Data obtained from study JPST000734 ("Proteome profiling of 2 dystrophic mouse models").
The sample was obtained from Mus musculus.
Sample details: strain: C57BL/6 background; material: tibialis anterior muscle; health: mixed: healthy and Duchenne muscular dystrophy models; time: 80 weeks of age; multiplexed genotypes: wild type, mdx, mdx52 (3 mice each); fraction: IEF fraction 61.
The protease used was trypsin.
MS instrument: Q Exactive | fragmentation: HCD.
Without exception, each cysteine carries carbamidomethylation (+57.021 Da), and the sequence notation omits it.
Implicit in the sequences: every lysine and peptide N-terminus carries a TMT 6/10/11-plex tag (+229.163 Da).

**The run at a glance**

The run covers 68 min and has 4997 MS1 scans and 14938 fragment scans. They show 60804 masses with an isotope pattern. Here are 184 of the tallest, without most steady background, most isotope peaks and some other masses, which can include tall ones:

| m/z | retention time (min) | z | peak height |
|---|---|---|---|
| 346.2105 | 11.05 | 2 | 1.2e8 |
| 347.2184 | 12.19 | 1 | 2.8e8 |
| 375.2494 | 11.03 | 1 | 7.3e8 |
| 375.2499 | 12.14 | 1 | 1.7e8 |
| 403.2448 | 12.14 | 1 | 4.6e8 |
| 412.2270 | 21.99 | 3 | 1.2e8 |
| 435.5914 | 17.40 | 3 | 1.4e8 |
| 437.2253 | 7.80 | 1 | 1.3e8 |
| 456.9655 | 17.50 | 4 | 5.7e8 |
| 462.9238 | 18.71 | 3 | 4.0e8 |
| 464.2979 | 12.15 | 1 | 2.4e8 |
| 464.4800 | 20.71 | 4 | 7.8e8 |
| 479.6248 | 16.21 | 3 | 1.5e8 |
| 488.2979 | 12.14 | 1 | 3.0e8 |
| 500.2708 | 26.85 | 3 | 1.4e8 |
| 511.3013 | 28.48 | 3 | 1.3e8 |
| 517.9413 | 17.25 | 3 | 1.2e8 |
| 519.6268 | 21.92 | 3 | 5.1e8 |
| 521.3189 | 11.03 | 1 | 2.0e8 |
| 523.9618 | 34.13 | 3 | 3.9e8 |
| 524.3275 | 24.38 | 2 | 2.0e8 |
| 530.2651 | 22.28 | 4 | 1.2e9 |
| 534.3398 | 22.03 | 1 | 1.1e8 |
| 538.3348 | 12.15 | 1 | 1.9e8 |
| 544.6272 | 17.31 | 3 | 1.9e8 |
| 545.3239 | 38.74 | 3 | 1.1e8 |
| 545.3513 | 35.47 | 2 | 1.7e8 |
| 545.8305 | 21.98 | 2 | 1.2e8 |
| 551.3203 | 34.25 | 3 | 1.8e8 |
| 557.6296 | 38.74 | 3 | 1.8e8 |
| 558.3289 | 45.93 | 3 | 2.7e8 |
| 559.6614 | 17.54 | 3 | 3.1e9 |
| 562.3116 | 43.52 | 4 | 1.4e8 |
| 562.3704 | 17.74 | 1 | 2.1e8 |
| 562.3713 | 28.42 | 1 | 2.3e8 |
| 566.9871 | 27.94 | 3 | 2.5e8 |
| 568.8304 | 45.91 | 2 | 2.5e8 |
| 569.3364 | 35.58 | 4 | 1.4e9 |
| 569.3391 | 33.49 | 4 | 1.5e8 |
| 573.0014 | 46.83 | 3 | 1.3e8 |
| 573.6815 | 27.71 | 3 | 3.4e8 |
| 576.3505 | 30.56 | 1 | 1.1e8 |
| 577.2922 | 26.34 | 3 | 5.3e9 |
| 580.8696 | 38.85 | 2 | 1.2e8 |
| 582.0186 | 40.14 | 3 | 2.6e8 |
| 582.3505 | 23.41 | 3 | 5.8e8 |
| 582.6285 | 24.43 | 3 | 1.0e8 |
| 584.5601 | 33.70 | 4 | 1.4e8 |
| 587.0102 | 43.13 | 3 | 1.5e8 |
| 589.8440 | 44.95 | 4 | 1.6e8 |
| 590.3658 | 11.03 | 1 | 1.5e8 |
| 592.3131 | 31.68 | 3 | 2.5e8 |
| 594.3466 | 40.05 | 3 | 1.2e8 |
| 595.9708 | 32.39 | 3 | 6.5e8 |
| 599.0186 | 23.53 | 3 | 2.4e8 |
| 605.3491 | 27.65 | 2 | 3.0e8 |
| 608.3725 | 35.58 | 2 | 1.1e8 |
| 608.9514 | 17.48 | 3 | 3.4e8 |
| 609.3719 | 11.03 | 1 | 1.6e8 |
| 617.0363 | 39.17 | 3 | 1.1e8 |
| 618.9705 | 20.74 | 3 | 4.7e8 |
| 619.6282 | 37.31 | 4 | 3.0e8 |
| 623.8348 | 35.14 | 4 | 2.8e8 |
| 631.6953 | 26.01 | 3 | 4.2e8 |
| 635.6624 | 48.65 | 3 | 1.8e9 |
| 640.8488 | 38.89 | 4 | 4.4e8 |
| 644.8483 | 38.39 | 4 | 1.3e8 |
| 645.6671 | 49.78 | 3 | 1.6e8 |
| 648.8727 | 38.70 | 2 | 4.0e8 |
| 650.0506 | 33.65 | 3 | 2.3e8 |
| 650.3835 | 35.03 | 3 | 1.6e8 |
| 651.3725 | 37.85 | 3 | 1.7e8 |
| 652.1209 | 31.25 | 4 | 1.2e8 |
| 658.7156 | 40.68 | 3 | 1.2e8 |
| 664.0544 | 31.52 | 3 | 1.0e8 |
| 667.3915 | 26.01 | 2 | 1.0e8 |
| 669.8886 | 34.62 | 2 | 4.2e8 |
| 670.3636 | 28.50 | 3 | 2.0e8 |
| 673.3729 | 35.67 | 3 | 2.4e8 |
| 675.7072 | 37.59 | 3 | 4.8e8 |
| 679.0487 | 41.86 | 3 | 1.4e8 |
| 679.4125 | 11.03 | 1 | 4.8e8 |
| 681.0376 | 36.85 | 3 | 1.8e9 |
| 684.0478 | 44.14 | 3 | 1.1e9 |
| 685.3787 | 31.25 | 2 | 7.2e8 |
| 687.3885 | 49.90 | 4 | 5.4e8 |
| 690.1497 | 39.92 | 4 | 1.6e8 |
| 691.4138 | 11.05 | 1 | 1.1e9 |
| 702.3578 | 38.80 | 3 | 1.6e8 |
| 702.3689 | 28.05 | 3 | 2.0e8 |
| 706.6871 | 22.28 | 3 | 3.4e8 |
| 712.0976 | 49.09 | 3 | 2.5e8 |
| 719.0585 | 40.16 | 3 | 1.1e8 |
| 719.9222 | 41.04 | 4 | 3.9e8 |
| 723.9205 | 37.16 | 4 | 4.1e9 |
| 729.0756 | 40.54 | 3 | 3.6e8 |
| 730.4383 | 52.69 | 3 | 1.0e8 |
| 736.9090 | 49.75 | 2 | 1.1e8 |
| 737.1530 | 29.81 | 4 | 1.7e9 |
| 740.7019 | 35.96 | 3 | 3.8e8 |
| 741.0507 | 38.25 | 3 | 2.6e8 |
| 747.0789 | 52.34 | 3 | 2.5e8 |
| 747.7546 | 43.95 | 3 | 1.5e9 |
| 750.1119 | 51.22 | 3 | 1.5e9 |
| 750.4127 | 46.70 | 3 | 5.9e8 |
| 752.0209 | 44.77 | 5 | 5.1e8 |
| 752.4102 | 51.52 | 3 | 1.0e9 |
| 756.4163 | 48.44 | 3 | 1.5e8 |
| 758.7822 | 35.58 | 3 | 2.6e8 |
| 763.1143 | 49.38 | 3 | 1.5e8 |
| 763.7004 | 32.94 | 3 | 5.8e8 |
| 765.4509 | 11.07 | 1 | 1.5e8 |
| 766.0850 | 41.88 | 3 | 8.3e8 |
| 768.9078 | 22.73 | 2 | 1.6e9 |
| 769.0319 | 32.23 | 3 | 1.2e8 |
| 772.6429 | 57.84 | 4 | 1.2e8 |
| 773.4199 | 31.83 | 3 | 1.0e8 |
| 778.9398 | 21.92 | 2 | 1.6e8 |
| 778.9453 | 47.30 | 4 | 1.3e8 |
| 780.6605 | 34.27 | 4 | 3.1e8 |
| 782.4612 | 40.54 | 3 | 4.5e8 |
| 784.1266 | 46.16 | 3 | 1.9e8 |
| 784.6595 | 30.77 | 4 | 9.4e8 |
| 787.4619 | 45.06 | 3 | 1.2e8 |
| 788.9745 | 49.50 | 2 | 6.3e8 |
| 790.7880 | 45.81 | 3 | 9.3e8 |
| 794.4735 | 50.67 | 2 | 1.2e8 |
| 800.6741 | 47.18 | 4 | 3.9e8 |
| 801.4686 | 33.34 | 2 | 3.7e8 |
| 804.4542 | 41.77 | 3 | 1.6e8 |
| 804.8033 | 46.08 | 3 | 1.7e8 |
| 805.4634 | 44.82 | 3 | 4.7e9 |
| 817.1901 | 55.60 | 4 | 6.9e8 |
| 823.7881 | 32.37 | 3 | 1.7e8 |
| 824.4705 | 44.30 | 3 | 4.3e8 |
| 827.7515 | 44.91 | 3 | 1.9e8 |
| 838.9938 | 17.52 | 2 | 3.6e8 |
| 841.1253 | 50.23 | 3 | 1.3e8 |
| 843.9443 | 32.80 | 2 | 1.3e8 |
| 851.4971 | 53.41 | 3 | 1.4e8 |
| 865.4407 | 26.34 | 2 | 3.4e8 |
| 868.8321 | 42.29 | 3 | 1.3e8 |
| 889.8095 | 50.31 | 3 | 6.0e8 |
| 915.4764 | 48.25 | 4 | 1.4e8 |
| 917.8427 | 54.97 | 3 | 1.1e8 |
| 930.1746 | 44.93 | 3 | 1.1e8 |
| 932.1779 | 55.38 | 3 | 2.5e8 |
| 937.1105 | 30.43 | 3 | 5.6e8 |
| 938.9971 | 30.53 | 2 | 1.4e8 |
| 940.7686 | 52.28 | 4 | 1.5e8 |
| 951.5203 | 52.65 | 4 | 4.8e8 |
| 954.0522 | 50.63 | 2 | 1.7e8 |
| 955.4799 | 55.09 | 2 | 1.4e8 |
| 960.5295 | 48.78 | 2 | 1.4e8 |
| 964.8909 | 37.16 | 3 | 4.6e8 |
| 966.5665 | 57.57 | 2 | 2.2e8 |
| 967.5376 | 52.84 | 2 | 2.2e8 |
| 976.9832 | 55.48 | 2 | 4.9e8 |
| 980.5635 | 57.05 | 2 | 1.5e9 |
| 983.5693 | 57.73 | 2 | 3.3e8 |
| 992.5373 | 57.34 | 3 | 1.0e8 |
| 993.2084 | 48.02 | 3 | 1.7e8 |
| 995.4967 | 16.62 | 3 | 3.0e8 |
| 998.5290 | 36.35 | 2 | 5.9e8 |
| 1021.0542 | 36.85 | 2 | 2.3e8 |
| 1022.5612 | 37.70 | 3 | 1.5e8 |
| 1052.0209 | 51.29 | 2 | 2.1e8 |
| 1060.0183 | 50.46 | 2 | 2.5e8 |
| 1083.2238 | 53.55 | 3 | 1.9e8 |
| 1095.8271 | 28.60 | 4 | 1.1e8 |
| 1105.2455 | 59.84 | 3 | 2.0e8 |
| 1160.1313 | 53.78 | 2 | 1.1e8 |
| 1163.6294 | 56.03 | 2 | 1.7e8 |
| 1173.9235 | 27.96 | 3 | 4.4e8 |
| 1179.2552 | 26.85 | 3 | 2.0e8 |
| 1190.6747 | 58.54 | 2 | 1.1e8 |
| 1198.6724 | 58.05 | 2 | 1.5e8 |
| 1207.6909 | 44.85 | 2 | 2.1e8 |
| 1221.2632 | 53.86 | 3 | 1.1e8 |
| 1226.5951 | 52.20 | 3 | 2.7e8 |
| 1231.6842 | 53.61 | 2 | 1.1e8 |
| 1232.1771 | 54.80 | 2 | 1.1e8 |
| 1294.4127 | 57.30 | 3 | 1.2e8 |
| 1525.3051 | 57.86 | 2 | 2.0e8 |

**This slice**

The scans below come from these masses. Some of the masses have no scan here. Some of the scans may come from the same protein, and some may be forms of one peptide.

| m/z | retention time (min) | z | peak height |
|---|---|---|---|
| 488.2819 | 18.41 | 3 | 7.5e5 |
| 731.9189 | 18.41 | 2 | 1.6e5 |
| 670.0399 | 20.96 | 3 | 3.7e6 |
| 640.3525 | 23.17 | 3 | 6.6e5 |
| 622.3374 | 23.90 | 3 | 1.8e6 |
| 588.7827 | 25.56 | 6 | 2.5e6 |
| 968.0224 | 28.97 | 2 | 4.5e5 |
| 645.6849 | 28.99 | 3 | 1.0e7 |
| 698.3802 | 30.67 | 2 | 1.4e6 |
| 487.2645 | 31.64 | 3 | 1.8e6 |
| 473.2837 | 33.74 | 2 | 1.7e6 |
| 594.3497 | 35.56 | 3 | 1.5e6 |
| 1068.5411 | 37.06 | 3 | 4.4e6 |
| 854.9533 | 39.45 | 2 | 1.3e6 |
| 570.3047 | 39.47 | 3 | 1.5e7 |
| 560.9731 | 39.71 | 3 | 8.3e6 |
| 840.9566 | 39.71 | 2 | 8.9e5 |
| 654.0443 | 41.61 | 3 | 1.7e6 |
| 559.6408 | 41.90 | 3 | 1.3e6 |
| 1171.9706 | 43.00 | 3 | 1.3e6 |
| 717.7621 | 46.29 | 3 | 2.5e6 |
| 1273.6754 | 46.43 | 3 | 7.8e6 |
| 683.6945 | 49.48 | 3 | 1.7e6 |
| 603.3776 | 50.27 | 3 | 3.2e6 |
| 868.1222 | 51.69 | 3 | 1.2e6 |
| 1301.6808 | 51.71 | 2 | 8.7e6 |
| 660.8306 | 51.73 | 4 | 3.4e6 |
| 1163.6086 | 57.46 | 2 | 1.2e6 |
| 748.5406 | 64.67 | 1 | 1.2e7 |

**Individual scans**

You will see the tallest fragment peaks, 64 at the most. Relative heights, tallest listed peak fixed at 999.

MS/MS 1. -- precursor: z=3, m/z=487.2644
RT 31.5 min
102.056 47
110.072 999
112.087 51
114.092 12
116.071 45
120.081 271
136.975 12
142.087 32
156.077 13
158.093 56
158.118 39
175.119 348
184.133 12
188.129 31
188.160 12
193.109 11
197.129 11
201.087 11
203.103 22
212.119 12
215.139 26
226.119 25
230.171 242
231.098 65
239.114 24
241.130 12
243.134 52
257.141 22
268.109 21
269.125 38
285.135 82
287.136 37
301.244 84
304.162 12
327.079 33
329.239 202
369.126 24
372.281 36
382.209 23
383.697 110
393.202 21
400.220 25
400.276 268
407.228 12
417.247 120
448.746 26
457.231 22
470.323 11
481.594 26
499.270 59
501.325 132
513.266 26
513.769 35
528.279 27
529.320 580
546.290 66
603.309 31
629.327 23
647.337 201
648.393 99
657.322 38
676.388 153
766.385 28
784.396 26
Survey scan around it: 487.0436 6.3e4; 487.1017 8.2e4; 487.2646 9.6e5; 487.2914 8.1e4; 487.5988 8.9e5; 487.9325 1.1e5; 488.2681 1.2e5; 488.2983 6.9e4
ID: VAEFHTELER [99%]
Peak annotations: 102.056 is E immonium; 110.072 is H immonium; 112.087 is R-NH3 immonium; 120.081 is F immonium; 158.093 is y1-NH3; 175.119 is y1; 201.087 is internal AE; 203.103 is internal TE-CO; 215.139 is internal EL-CO; 230.171 is tag ion; 231.098 is internal TE; 239.114 is internal HT; 243.134 is internal EL; 257.141 is internal FH-CO; 285.135 is internal FH; 287.136 is y2-NH3; 301.244 is a1; 304.162 is y2; 329.239 is b1; 372.281 is a2; 383.697 is y6-H2O(2+); 400.220 is y3-NH3; 400.276 is b2; 407.228 is b5(2+); 417.247 is y3; 448.746 is b6-H2O(2+); 457.231 is y7-H2O(2+); 501.325 is a3; 513.266 is b7-H2O(2+); 528.279 is y4-H2O; 529.320 is b3; 546.290 is y4; 629.327 is y5-H2O; 647.337 is y5; 648.393 is a4; 676.388 is b4; 766.385 is y6-H2O; 784.396 is y6

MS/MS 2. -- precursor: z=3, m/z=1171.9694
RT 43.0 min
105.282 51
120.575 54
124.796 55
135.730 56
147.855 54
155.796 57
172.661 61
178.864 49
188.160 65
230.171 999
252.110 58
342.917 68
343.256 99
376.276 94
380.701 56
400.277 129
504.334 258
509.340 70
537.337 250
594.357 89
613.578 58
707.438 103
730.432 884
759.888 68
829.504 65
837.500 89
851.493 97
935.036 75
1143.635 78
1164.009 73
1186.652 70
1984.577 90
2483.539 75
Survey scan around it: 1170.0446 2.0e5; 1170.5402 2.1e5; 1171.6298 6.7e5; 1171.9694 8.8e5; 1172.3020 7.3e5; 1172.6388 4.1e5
ID: LGHGLLSGEYSKPALESGDGEQVPEQK selected as M+1 [90%]
Peak annotations: 230.171 is tag ion; 252.110 is internal GHG; 343.256 is b1; 376.276 is y1; 400.277 is b2; 504.334 is y2; 509.340 is a3; 537.337 is b3; 594.357 is b4; 707.438 is b5; 730.432 is y4; 829.504 is y5; 935.036 is b14(2+); 1143.635 is y8

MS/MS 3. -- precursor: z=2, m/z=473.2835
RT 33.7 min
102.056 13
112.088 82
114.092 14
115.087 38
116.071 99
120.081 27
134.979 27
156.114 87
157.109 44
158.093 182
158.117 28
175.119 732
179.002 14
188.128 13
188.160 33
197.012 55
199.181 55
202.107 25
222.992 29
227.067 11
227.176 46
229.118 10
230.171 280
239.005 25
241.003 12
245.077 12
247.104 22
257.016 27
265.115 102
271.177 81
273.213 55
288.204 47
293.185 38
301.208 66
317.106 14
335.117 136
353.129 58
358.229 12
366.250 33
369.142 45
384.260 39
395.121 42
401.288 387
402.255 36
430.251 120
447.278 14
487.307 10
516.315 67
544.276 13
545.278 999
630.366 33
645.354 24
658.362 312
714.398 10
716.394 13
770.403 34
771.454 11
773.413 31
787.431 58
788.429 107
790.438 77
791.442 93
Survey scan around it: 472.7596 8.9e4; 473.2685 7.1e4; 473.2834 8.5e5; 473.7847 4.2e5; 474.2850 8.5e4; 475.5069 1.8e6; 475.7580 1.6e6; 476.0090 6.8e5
ID: no reliable match

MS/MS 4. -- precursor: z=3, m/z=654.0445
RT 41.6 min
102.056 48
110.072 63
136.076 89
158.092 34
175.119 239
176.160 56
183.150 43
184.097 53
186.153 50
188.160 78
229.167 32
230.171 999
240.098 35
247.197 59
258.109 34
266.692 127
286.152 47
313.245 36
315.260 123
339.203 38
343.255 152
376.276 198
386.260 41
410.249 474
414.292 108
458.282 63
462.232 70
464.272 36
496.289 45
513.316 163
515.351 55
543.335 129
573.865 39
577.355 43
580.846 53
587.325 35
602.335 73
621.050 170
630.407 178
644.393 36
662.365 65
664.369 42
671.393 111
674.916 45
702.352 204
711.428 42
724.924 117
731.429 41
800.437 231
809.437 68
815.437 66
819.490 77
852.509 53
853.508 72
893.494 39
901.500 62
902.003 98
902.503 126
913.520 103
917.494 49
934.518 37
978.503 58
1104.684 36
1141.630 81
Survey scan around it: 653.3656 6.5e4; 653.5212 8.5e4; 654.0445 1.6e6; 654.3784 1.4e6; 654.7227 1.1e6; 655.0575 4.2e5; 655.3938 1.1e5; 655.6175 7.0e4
ID: LAQEEETEKLRR [90%]
Peak annotations: 102.056 is E immonium; 158.092 is y1-NH3; 175.119 is y1; 230.171 is tag ion; 315.260 is a1; 343.255 is b1; 414.292 is b2; 580.846 is y7(2+); 671.393 is b4; 800.437 is b5; 809.437 is y11(2+)

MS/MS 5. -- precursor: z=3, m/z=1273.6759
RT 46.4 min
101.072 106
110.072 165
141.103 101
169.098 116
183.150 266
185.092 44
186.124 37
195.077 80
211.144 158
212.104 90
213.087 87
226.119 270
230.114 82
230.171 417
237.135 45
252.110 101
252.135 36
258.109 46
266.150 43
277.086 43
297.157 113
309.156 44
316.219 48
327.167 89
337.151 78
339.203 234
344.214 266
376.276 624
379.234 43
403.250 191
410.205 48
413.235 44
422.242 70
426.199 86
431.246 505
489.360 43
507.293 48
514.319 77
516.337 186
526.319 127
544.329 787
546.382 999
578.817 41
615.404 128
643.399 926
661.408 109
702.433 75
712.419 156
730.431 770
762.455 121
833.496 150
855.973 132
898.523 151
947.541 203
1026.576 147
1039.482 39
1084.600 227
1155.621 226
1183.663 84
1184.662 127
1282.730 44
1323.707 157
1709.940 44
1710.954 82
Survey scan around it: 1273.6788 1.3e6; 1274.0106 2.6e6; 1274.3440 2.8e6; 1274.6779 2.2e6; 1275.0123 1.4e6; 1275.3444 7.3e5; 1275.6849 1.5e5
ID: NSLVSPAQEPAPLQTAM[Oxidation]EPQTTVVHNATDGIK [99%]
Peak annotations: 101.072 is Q immonium; 110.072 is H immonium; 141.103 is internal PA-CO; 169.098 is internal PA; 183.150 is internal PL-CO; 185.092 is internal SP; 211.144 is internal PL; 212.104 is internal QT-H2O; 226.119 is internal PQ; 230.114 is internal QT; 230.171 is tag ion; 237.135 is internal VH; 252.110 is internal HN; 258.109 is internal QE; 266.150 is internal PAP; 277.086 is internal M[Oxidation]E; 297.157 is internal PAQ; 309.156 is internal PQT-H2O; 316.219 is a1; 327.167 is internal PQT; 339.203 is internal PLQ; 344.214 is b1; 376.276 is y1; 379.234 is internal PAPL; 403.250 is a2; 413.235 is b2-H2O; 426.199 is internal PAQE; 431.246 is b2; 489.360 is y2; 507.293 is internal PAPLQ; 516.337 is a3; 526.319 is b3-H2O; 544.329 is b3; 546.382 is y3; 615.404 is a4; 643.399 is b4; 661.408 is y4; 702.433 is a5; 712.419 is b5-H2O; 730.431 is b5; 762.455 is y5; 833.496 is y6; 898.523 is b7; 947.541 is y7; 1026.576 is b8; 1084.600 is y8; 1155.621 is b9; 1183.663 is y9; 1282.730 is y10; 1323.707 is b11; 1709.940 is y14; 1710.954 is y14 M+1

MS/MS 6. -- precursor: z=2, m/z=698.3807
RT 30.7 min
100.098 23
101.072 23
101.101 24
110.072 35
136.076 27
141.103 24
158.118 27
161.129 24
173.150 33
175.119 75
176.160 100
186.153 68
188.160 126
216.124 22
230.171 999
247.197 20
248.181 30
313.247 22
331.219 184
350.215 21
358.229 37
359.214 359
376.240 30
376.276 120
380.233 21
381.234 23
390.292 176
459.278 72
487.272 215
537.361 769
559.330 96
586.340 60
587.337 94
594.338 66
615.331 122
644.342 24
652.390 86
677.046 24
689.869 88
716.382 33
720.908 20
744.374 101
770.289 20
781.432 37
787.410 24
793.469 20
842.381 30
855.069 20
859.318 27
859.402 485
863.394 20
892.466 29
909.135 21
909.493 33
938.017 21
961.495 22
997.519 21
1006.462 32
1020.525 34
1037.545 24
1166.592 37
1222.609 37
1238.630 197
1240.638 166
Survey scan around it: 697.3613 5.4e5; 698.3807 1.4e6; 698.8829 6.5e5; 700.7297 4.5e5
ID: no confident match

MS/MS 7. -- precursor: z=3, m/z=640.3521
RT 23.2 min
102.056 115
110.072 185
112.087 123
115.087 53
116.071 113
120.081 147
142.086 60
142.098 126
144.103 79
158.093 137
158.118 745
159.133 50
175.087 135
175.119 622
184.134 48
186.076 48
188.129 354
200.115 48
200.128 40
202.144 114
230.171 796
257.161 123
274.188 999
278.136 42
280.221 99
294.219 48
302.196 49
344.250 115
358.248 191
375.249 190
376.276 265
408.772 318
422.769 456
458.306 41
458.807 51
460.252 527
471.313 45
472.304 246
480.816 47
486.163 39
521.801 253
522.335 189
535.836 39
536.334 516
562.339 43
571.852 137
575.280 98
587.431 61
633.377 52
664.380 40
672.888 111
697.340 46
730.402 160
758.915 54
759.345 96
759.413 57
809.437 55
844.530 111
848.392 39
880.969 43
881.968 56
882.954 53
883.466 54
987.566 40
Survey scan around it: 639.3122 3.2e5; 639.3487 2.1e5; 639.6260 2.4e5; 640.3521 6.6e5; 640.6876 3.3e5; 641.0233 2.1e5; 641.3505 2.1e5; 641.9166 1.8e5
ID: KQEVQAW[Oxidation]DGEVR [90%]
Peak annotations: 102.056 is E immonium; 112.087 is R-NH3 immonium; 158.093 is y1-NH3; 175.119 is y1; 230.171 is tag ion; 257.161 is y2-NH3; 274.188 is y2; 294.219 is b1(2+); 358.248 is b2(2+); 422.769 is b3(2+); 460.252 is y4; 472.304 is b4(2+); 536.334 is b5(2+); 571.852 is b6(2+); 575.280 is y5; 587.431 is b1; 664.380 is b7-NH3(2+); 672.888 is b7(2+); 730.402 is b8(2+); 758.915 is b9(2+); 759.345 is y6-H2O; 759.413 is b9(2+) M+1; 844.530 is b3; 848.392 is y7

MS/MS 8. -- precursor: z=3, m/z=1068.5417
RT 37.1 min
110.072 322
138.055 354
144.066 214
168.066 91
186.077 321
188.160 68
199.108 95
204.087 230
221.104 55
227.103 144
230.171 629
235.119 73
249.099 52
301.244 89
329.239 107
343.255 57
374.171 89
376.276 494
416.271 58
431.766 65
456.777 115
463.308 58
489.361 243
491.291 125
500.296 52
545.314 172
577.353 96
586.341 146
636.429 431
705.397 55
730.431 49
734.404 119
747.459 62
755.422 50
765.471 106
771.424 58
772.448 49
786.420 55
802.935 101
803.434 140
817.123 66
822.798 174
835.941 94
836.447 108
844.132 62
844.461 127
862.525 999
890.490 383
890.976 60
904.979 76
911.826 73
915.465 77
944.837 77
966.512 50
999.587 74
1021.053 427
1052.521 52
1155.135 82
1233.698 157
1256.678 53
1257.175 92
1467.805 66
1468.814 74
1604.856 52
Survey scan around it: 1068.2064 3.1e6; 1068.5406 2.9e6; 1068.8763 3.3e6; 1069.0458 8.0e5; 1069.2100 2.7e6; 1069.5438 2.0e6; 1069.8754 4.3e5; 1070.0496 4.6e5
ID: not identified

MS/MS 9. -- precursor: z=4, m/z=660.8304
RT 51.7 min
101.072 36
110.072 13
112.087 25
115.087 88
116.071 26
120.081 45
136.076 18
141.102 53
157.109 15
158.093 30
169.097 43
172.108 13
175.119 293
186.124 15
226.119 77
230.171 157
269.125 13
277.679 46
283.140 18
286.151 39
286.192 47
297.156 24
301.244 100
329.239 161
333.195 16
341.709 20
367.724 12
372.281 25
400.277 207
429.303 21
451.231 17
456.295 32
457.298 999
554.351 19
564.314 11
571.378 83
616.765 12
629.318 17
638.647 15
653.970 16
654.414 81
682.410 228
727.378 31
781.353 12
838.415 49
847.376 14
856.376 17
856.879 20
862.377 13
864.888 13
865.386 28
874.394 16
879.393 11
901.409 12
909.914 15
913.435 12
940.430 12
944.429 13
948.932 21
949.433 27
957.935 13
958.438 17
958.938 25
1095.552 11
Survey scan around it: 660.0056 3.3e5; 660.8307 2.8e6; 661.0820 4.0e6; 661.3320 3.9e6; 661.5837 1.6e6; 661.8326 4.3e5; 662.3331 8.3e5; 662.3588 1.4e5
ID: VAGPQPAQTGAPQGSLGEYLFER with a calcium ion in place of two protons (+37.947 Da) (unlocalised) [40%]
Peak annotations: 101.072 is Q immonium; 112.087 is R-NH3 immonium; 120.081 is F immonium; 136.076 is Y immonium; 141.102 is internal PA-CO; 157.109 is y1-H2O; 158.093 is y1-NH3; 169.097 is internal PA; 175.119 is y1; 226.119 is y3(2+); 230.171 is tag ion; 283.140 is internal GPQ; 286.151 is y2-H2O; 297.156 is internal QPA; 301.244 is a1; 329.239 is b1; 372.281 is a2; 400.277 is b2; 429.303 is a3; 451.231 is y3; 457.298 is b3; 554.351 is b4; 564.314 is y4; 654.414 is a5; 682.410 is b5; 727.378 is y5; 781.353 is y14(2+)

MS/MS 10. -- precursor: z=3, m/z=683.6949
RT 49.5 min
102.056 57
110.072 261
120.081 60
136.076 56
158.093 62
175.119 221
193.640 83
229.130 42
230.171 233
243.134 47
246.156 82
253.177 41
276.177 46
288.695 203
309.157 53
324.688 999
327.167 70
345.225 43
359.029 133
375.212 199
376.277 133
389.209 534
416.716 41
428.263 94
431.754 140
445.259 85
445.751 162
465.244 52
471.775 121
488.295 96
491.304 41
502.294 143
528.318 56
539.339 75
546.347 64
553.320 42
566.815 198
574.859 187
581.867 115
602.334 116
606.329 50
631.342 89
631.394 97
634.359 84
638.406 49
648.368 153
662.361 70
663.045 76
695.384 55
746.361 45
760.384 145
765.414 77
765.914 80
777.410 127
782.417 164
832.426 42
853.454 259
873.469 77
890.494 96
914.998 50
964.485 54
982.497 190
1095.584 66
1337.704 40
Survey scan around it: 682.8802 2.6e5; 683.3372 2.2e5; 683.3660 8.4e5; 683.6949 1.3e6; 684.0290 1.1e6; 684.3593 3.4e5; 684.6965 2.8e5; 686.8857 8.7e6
ID: RFDEILEASD[Dehydrated]GIM[Oxidation]VAR [90%]
Peak annotations: 102.056 is E immonium; 120.081 is F immonium; 158.093 is y1-NH3; 175.119 is y1; 193.640 is b1(2+); 229.130 is y2-NH3; 230.171 is tag ion; 243.134 is internal EI; 246.156 is y2; 324.688 is b3(2+); 345.225 is y3; 389.209 is b4(2+); 428.263 is y4-CH4SO; 445.751 is b5(2+); 502.294 is b6(2+); 566.815 is b7(2+); 602.334 is b8(2+); 631.342 is b3-NH3; 648.368 is b3; 662.361 is y6; 695.384 is y7-CH4SO; 760.384 is b4-NH3; 777.410 is b4; 782.417 is y8-CH4SO; 853.454 is y9-CH4SO; 873.469 is b5-NH3; 890.494 is b5; 982.497 is y10-CH4SO; 1095.584 is y11-CH4SO; 1337.704 is y13-CH4SO

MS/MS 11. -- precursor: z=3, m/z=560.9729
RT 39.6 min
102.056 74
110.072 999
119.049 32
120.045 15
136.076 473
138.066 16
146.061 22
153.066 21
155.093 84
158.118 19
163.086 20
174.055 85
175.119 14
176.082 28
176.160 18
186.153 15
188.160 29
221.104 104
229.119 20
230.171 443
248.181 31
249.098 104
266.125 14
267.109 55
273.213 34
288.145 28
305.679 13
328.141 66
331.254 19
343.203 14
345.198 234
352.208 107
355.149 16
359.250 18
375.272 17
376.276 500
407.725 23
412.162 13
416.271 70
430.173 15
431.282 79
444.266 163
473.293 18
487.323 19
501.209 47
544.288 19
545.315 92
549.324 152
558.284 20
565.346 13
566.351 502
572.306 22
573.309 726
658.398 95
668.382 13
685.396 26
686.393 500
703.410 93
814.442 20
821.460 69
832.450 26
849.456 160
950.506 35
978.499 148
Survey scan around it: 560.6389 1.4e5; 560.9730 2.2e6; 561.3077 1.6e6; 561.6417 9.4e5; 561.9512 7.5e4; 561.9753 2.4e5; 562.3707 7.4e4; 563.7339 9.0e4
ID: DVELYEHW[Trp->Kynurenin]K [90%]
Peak annotations: 102.056 is E immonium; 110.072 is H immonium; 136.076 is Y immonium; 229.119 is internal VE; 230.171 is tag ion; 249.098 is internal EH-H2O; 267.109 is internal EH; 328.141 is internal HW[Trp->Kynurenin]; 345.198 is b1; 352.208 is y3(2+); 359.250 is y1-NH3; 376.276 is y1; 407.725 is y4-H2O(2+); 412.162 is internal YEH-H2O; 416.271 is a2; 430.173 is internal YEH; 444.266 is b2; 545.315 is a3; 549.324 is y2-NH3; 558.284 is b7(2+); 566.351 is y2; 573.309 is b3; 658.398 is a4; 668.382 is b4-H2O; 685.396 is y3-H2O; 686.393 is b4; 703.410 is y3; 814.442 is y4-H2O; 821.460 is a5; 832.450 is y4; 849.456 is b5; 950.506 is a6; 978.499 is b6

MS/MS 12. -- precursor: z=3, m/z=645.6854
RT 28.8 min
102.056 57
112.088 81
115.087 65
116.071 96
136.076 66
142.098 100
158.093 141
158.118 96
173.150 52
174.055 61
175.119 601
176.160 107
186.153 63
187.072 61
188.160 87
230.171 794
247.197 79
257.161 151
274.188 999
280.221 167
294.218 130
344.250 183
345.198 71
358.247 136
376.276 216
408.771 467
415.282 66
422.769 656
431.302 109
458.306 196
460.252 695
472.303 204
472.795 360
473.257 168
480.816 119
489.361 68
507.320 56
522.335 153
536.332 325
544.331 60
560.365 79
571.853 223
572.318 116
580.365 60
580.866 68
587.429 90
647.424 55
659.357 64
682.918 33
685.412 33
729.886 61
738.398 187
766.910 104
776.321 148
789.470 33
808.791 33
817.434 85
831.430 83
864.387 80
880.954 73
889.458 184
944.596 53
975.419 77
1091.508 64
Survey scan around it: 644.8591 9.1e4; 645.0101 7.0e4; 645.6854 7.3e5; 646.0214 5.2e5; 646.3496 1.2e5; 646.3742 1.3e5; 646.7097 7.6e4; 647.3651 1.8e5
Relative to scan 7, the neutral mass is about 16.00 Da heavier. Shared peaks include scan 7's b2(2+), b3(2+), b4(2+), b5(2+), b6(2+), y1, y2 and y4. Shifted by that mass, divided by the ion's charge: that scan's b8(2+) to 738.398, b9(2+) to 766.910, y7 to 864.387.
ID: KQEVQAW[Dioxidation]DGEVR [90%]
Peak annotations: 102.056 is E immonium; 112.088 is R-NH3 immonium; 158.093 is y1-NH3; 175.119 is y1; 187.072 is internal GE; 230.171 is tag ion; 257.161 is y2-NH3; 274.188 is y2; 294.218 is b1(2+); 358.247 is b2(2+); 422.769 is b3(2+); 460.252 is y4; 472.303 is b4(2+); 536.332 is b5(2+); 571.853 is b6(2+); 587.429 is b1; 729.886 is b8-NH3(2+); 738.398 is b8(2+); 766.910 is b9(2+); 776.321 is y6-NH3; 831.430 is b10(2+); 864.387 is y7; 975.419 is y8-NH3; 1091.508 is y9

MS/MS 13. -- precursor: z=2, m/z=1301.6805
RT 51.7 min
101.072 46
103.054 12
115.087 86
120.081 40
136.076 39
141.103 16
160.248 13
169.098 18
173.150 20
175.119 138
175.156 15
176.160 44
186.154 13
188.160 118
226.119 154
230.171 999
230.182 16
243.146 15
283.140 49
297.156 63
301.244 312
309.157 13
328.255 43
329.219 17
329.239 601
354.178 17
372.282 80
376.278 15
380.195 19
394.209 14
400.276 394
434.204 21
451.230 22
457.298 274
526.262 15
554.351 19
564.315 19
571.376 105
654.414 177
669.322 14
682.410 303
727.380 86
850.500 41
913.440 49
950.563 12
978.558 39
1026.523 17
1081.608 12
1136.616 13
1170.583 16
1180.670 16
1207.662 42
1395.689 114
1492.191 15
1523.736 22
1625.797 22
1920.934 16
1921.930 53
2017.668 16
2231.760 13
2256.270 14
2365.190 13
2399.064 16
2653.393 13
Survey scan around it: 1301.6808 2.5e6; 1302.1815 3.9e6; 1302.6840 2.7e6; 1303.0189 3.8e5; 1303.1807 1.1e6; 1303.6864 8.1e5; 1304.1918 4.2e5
ID: VAGPQPAQTGAPQGSLGEYLFER [99%]
Peak annotations: 101.072 is Q immonium; 120.081 is F immonium; 136.076 is Y immonium; 141.103 is internal PA-CO; 169.098 is internal PA; 175.119 is y1; 226.119 is internal PQ; 230.171 is tag ion; 283.140 is internal GPQ; 297.156 is internal QPA; 301.244 is a1; 329.239 is b1; 354.178 is internal AGPQ; 372.282 is a2; 380.195 is internal GPQP; 394.209 is internal PQPA; 400.276 is b2; 434.204 is y3-NH3; 451.230 is y3; 457.298 is b3; 526.262 is internal PAQTGA; 554.351 is b4; 564.315 is y4; 654.414 is a5; 682.410 is b5; 727.380 is y5; 850.500 is b7; 913.440 is y7; 950.563 is a8; 978.558 is b8; 1026.523 is y8; 1136.616 is b10; 1170.583 is y10; 1207.662 is b11; 1395.689 is y12; 1523.736 is y14; 1920.934 is y18

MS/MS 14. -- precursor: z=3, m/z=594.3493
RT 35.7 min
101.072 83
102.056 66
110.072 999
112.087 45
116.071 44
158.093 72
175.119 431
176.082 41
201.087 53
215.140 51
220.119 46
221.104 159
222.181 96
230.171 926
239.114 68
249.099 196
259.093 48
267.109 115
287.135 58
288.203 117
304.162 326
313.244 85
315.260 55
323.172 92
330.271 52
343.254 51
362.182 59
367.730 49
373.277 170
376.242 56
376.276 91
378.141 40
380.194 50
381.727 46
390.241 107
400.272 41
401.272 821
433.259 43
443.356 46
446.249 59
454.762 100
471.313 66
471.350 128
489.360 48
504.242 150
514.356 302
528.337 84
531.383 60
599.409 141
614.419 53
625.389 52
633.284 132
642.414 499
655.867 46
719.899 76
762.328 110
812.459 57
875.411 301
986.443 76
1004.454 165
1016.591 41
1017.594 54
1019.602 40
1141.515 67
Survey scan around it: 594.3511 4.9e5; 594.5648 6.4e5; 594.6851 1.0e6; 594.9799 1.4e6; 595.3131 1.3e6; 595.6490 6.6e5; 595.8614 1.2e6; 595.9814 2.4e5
ID: LGAGPD[Dehydrated]GVEEIKR [35%]
Peak annotations: 102.056 is E immonium; 112.087 is R-NH3 immonium; 158.093 is y1-NH3; 175.119 is y1; 230.171 is tag ion; 315.260 is a1; 343.254 is b1; 400.272 is b2; 471.313 is b3; 528.337 is b4; 625.389 is b5; 655.867 is y10(2+); 719.899 is y12(2+)

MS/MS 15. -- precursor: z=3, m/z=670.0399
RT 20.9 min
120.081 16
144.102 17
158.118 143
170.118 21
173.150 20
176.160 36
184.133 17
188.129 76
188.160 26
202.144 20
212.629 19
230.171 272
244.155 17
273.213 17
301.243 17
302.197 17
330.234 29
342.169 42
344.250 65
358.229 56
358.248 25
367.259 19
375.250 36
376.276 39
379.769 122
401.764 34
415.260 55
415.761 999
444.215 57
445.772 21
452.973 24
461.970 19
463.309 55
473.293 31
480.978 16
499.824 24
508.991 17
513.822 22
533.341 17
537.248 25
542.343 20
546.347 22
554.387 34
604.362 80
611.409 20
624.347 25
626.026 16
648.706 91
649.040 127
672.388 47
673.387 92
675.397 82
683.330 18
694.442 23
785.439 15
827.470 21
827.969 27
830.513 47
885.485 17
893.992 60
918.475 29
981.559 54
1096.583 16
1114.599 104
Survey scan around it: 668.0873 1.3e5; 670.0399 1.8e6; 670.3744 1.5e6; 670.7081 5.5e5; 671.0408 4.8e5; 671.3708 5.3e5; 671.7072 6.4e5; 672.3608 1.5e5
ID: QKDPVKGM[Oxidation]TADD [75%]
Peak annotations: 230.171 is tag ion; 330.234 is a1; 358.229 is b1; 358.248 is b2(2+); 415.761 is b3(2+); 513.822 is b5(2+); 554.387 is internal PVK; 611.409 is internal PVKG; 648.706 is precursor-CH4SO(3+); 649.040 is precursor-CH4SO(3+) M+1; 830.513 is b3; 918.475 is y7-CH4SO; 1114.599 is y9-CH4SO

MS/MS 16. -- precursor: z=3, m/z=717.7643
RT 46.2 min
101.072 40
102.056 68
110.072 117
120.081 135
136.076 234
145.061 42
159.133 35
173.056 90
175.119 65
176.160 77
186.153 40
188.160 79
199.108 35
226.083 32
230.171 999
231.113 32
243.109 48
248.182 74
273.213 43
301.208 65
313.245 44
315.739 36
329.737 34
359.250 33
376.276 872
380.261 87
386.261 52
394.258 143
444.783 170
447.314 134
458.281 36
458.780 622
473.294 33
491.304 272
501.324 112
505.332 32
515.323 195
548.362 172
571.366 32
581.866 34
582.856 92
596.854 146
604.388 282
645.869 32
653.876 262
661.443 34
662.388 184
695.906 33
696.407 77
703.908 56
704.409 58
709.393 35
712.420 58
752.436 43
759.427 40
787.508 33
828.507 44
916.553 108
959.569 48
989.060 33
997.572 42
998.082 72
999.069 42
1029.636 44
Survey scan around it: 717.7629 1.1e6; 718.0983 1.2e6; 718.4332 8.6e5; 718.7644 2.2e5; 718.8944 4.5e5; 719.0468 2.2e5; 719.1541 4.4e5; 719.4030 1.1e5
ID: AKEEIYNQLLDK [99%]
Peak annotations: 101.072 is Q immonium; 102.056 is E immonium; 136.076 is Y immonium; 230.171 is tag ion; 243.109 is internal NQ; 273.213 is a1; 301.208 is b1; 329.737 is b2(2+); 359.250 is y1-NH3; 376.276 is y1; 394.258 is b3(2+); 458.780 is b4(2+); 473.294 is y2-H2O; 491.304 is y2; 515.323 is b5(2+); 596.854 is b6(2+); 604.388 is y3; 653.876 is b7(2+); 709.393 is b8-NH3(2+); 787.508 is b3; 828.507 is y5-NH3; 916.553 is b4; 959.569 is y6; 1029.636 is b5

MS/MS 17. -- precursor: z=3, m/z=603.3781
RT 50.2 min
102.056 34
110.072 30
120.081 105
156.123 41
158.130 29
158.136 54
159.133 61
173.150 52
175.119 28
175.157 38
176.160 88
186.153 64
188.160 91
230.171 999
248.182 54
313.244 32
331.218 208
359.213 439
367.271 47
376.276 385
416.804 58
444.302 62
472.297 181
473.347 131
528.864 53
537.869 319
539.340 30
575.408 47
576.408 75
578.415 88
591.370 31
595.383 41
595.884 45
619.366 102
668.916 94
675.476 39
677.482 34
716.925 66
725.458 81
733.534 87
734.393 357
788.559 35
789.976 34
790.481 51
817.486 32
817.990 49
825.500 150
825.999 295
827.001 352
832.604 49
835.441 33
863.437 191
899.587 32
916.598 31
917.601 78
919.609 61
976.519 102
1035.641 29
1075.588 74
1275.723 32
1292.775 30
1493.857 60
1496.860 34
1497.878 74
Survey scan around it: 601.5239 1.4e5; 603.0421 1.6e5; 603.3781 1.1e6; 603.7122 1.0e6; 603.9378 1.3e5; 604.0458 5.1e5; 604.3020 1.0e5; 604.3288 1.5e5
ID: ELFDELVKK [99%]
Peak annotations: 102.056 is E immonium; 120.081 is F immonium; 230.171 is tag ion; 331.218 is a1; 359.213 is b1; 367.271 is y2(2+); 376.276 is y1; 416.804 is y3(2+); 444.302 is a2; 472.297 is b2; 473.347 is y4(2+); 528.864 is y5-H2O(2+); 537.869 is y5(2+); 591.370 is a3; 595.383 is y6(2+); 595.884 is y6(2+) M+1; 619.366 is b3; 668.916 is y7(2+); 716.925 is b8(2+); 725.458 is y8(2+); 733.534 is y2; 734.393 is b4; 832.604 is y3; 835.441 is a5; 863.437 is b5; 976.519 is b6; 1075.588 is b7

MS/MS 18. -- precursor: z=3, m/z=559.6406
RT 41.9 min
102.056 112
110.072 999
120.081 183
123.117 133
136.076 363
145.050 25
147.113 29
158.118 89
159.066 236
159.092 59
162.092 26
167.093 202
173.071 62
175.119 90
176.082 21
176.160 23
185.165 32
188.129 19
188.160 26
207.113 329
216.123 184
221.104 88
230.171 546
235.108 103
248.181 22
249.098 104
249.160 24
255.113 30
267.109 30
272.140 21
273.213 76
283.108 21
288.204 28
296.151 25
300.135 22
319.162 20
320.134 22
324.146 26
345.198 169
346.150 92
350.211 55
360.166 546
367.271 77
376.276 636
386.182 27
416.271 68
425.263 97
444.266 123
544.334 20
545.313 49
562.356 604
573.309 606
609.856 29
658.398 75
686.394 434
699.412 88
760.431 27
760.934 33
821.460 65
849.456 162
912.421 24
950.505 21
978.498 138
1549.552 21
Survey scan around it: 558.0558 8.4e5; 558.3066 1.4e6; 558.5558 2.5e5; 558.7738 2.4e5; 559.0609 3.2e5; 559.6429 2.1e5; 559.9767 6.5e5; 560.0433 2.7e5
Compared with scan 11, the neutral mass is about 4.00 Da lighter. Recurring here: scan 11's b1, b2, b3, b4, b5, b6 and y1. Shifted by that mass, divided by the ion's charge: scan 11's y2 to 562.356, y3 to 699.412, y3(2+) to 350.211.
ID: DVELYEHWK [99%]
Peak annotations: 102.056 is E immonium; 110.072 is H immonium; 136.076 is Y immonium; 159.092 is W immonium; 230.171 is tag ion; 249.098 is internal EH-H2O; 267.109 is internal EH; 296.151 is internal HW-CO; 324.146 is internal HW; 345.198 is b1; 350.211 is y3(2+); 376.276 is y1; 416.271 is a2; 444.266 is b2; 545.313 is a3; 562.356 is y2; 573.309 is b3; 658.398 is a4; 686.394 is b4; 699.412 is y3; 821.460 is a5; 849.456 is b5; 950.505 is a6; 978.498 is b6

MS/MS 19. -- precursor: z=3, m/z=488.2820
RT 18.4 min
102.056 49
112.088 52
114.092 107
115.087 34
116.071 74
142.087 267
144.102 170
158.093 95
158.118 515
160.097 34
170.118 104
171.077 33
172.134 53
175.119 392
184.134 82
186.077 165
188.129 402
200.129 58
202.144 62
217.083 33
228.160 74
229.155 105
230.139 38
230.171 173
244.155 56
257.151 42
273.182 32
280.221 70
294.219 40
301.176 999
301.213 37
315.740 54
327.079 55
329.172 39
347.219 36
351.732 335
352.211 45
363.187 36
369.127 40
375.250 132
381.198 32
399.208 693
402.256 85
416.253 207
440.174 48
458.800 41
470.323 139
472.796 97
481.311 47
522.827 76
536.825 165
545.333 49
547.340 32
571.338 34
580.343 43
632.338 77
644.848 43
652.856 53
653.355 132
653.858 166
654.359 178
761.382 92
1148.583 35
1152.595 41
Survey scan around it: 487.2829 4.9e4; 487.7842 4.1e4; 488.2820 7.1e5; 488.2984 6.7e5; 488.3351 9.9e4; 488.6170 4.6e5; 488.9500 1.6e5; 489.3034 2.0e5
ID: KDELQSER [99%]
Peak annotations: 102.056 is E immonium; 112.088 is R-NH3 immonium; 158.093 is y1-NH3; 175.119 is y1; 230.171 is tag ion; 294.219 is b1(2+); 351.732 is b2(2+); 381.198 is y6(2+); 416.253 is b3(2+); 472.796 is b4(2+); 536.825 is b5(2+); 571.338 is b6-H2O(2+); 580.343 is b6(2+); 632.338 is y5; 761.382 is y6

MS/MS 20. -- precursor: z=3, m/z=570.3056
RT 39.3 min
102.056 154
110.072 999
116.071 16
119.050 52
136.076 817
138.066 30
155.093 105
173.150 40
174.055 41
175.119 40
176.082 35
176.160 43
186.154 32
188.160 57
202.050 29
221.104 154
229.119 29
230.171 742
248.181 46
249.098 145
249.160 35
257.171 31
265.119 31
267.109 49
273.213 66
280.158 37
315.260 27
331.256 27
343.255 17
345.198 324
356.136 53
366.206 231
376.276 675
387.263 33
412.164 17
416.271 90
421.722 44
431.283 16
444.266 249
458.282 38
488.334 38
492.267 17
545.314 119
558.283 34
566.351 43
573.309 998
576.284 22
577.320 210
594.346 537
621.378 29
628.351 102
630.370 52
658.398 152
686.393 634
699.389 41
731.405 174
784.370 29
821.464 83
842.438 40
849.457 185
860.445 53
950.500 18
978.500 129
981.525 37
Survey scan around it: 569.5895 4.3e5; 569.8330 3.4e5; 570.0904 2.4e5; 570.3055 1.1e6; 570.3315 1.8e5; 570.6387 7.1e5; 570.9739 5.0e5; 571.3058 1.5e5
Compared with scan 18, the neutral mass is about 32.00 Da heavier. The peaks in common include scan 18's b1, b2, b3, b4, b5, b6 and y1. Moved by the same mass, divided by the ion's charge: that scan's y2 to 594.346, y3 to 731.405, y3(2+) to 366.206.
ID: DVELYEHW[Dioxidation]K [90%]
Peak annotations: 102.056 is E immonium; 110.072 is H immonium; 136.076 is Y immonium; 229.119 is internal VE; 230.171 is tag ion; 249.098 is internal EH-H2O; 267.109 is internal EH; 345.198 is b1; 356.136 is internal HW[Dioxidation]; 366.206 is y3(2+); 376.276 is y1; 416.271 is a2; 421.722 is y4-H2O(2+); 444.266 is b2; 545.314 is a3; 558.283 is b7(2+); 573.309 is b3; 577.320 is y2-NH3; 594.346 is y2; 658.398 is a4; 686.393 is b4; 731.405 is y3; 821.464 is a5; 842.438 is y4-H2O; 849.457 is b5; 860.445 is y4; 950.500 is a6; 978.500 is b6

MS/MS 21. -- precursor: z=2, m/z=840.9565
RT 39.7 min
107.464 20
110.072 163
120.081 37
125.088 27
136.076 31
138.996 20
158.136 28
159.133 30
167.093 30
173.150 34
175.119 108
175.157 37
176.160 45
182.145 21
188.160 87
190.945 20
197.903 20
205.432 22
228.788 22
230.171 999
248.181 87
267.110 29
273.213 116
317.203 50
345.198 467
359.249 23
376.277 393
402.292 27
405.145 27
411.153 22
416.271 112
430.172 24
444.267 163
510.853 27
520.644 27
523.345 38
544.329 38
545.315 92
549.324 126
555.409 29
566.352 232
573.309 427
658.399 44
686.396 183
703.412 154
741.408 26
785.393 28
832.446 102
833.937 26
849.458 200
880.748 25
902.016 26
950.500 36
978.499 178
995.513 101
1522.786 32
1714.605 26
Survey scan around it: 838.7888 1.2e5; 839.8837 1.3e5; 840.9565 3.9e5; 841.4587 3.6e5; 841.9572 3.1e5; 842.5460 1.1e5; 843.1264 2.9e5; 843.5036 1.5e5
Same neutral mass as scan 11, at another charge and at about the same time. The peaks in common include scan 11's b3, b4, b5, b6, y1, y2, y3 and y4.
ID: DVELYEHW[Trp->Kynurenin]K [90%]
Peak annotations: 110.072 is H immonium; 136.076 is Y immonium; 230.171 is tag ion; 267.110 is internal EH; 317.203 is a1; 345.198 is b1; 359.249 is y1-NH3; 376.277 is y1; 416.271 is a2; 430.172 is internal YEH; 444.267 is b2; 545.315 is a3; 549.324 is y2-NH3; 566.352 is y2; 573.309 is b3; 658.399 is a4; 686.396 is b4; 703.412 is y3; 832.446 is y4; 849.458 is b5; 950.500 is a6; 978.499 is b6; 995.513 is y5

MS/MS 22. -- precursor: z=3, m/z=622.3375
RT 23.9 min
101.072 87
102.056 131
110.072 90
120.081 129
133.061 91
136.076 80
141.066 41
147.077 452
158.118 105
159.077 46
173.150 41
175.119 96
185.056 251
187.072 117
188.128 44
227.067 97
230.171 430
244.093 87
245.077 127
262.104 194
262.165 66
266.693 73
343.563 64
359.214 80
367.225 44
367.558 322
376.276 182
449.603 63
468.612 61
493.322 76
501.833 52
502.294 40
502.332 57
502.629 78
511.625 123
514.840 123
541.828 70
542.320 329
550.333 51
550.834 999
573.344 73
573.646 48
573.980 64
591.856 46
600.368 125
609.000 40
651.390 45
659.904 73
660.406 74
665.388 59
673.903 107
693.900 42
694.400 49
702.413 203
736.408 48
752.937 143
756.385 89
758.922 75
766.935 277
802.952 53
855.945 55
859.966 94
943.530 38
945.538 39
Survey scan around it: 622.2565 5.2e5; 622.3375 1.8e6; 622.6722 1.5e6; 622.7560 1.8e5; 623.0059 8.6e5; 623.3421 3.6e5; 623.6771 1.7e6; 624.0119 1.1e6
ID: RKQNDVFGEADQ [99%]
Peak annotations: 101.072 is Q immonium; 102.056 is E immonium; 120.081 is F immonium; 147.077 is y1; 159.077 is internal GE-CO; 187.072 is internal GE; 230.171 is tag ion; 244.093 is y2-H2O; 245.077 is y2-NH3; 262.104 is y2; 493.322 is b4(2+); 541.828 is b5-H2O(2+); 542.320 is b5-NH3(2+); 550.834 is b5(2+); 591.856 is b6-NH3(2+); 600.368 is b6(2+); 665.388 is b7-NH3(2+); 673.903 is b7(2+); 693.900 is b8-NH3(2+); 694.400 is b8-NH3(2+) M+1; 702.413 is b8(2+); 766.935 is b9(2+); 859.966 is b11(2+)

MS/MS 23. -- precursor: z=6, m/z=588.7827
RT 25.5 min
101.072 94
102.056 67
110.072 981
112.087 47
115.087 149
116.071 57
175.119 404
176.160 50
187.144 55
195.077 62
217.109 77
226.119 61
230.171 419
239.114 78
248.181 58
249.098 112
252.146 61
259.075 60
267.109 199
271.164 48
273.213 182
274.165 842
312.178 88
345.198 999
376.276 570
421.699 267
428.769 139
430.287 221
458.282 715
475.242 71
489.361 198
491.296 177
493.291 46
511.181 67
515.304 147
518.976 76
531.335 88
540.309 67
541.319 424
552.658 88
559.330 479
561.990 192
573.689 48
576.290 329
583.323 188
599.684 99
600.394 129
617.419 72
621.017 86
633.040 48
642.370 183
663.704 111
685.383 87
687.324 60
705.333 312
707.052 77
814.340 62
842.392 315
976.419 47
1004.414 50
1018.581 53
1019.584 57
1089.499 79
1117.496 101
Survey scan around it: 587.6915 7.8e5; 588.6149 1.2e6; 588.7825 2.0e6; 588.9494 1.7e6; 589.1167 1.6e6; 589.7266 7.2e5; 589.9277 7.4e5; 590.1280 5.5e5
ID: DLTLSTRPEEGCSLHEEDTQ[Deamidated]RHETYHR selected as M+1 [70%]; or DLTLSTRPEEGCSLHEEDTQRHETYHR selected as M+2 [20%]
Deamidation and a 13C precursor both add about 1 Da.
Peak annotations (best match): 102.056 is E immonium; 110.072 is H immonium; 112.087 is R-NH3 immonium; 175.119 is y1; 230.171 is tag ion; 239.114 is internal HE-CO; 249.098 is internal HE-H2O; 267.109 is internal HE; 312.178 is y2; 345.198 is b1; 421.699 is y6(2+); 430.287 is a2; 458.282 is b2; 475.242 is y3; 511.181 is internal HEED; 531.335 is a3; 541.319 is b3-H2O; 559.330 is b3; 576.290 is y4; 687.324 is y5-H2O; 705.333 is y5; 842.392 is y6

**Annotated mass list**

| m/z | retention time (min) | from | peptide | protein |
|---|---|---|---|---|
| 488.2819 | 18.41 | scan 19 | KDELQSER | Smc3 |
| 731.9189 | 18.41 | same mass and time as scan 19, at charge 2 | KDELQSER | Smc3 |
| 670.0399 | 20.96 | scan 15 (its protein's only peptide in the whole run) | QKDPVKGM[Oxidation]TADD (uncertain) | Pitpna, if the peptide is right (rests on one peptide) |
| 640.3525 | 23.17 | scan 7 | KQEVQAW[Oxidation]DGEVR | Usp5 |
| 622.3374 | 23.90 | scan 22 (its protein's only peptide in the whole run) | RKQNDVFGEADQ | Gdi1 (rests on one peptide) |
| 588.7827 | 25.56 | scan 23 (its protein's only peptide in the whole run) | DLTLSTRPEEGCSLHEEDTQ[Deamidated]RHETYHR selected as M+1 (uncertain) | Tcap (rests on one peptide) |
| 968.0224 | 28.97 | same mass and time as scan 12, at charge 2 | KQEVQAW[Dioxidation]DGEVR | Usp5 |
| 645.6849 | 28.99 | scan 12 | KQEVQAW[Dioxidation]DGEVR | Usp5 |
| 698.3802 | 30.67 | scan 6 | unlabelled | - |
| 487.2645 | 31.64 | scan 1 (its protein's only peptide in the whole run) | VAEFHTELER | Psmd8 (rests on one peptide) |
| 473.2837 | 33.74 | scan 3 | unlabelled | - |
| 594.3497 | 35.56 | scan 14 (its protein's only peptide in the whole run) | LGAGPD[Dehydrated]GVEEIKR (only a guess) | Rps6ka3, if the peptide is right (rests on one peptide) |
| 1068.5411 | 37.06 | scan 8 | unlabelled | - |
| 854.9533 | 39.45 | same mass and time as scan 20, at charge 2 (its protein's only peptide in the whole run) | DVELYEHW[Dioxidation]K | Abcc9 (rests on one peptide) |
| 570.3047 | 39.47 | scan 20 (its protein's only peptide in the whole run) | DVELYEHW[Dioxidation]K | Abcc9 (rests on one peptide) |
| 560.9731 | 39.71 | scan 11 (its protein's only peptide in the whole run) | DVELYEHW[Trp->Kynurenin]K | Abcc9 (rests on one peptide) |
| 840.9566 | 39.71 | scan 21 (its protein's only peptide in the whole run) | DVELYEHW[Trp->Kynurenin]K | Abcc9 (rests on one peptide) |
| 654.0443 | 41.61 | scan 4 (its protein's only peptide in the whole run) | LAQEEETEKLRR | Ankrd2 (rests on one peptide) |
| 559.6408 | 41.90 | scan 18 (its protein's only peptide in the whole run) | DVELYEHWK | Abcc9 (rests on one peptide) |
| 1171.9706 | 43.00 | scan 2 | LGHGLLSGEYSKPALESGDGEQVPEQK selected as M+1 | Usp5 |
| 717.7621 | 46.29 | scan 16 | AKEEIYNQLLDK | Macf1 |
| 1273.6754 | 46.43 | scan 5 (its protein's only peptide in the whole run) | NSLVSPAQEPAPLQTAM[Oxidation]EPQTTVVHNATDGIK | Camk2g (rests on one peptide) |
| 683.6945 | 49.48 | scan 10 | RFDEILEASD[Dehydrated]GIM[Oxidation]VAR | Pkm |
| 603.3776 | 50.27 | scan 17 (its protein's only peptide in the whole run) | ELFDELVKK | Adk (rests on one peptide) |
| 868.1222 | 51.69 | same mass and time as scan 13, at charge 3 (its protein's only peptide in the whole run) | VAGPQPAQTGAPQGSLGEYLFER | Ftl1 (rests on one peptide) |
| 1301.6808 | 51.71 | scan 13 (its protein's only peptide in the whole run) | VAGPQPAQTGAPQGSLGEYLFER | Ftl1 (rests on one peptide) |
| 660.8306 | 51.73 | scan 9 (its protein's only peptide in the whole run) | VAGPQPAQTGAPQGSLGEYLFER, carrying a calcium ion in place of two protons (+37.947 Da) at an undetermined site (only a guess) | Ftl1, if the peptide is right (rests on one peptide) |
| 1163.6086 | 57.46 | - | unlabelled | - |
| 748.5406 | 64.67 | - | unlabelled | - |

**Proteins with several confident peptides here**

- Scans 2, 7 and 12: 2 peptides of Ubiquitin carboxyl-terminal hydrolase 5 (Usp5, P56399). These scans cover residues 163-174 and 380-406 of its 858 residues.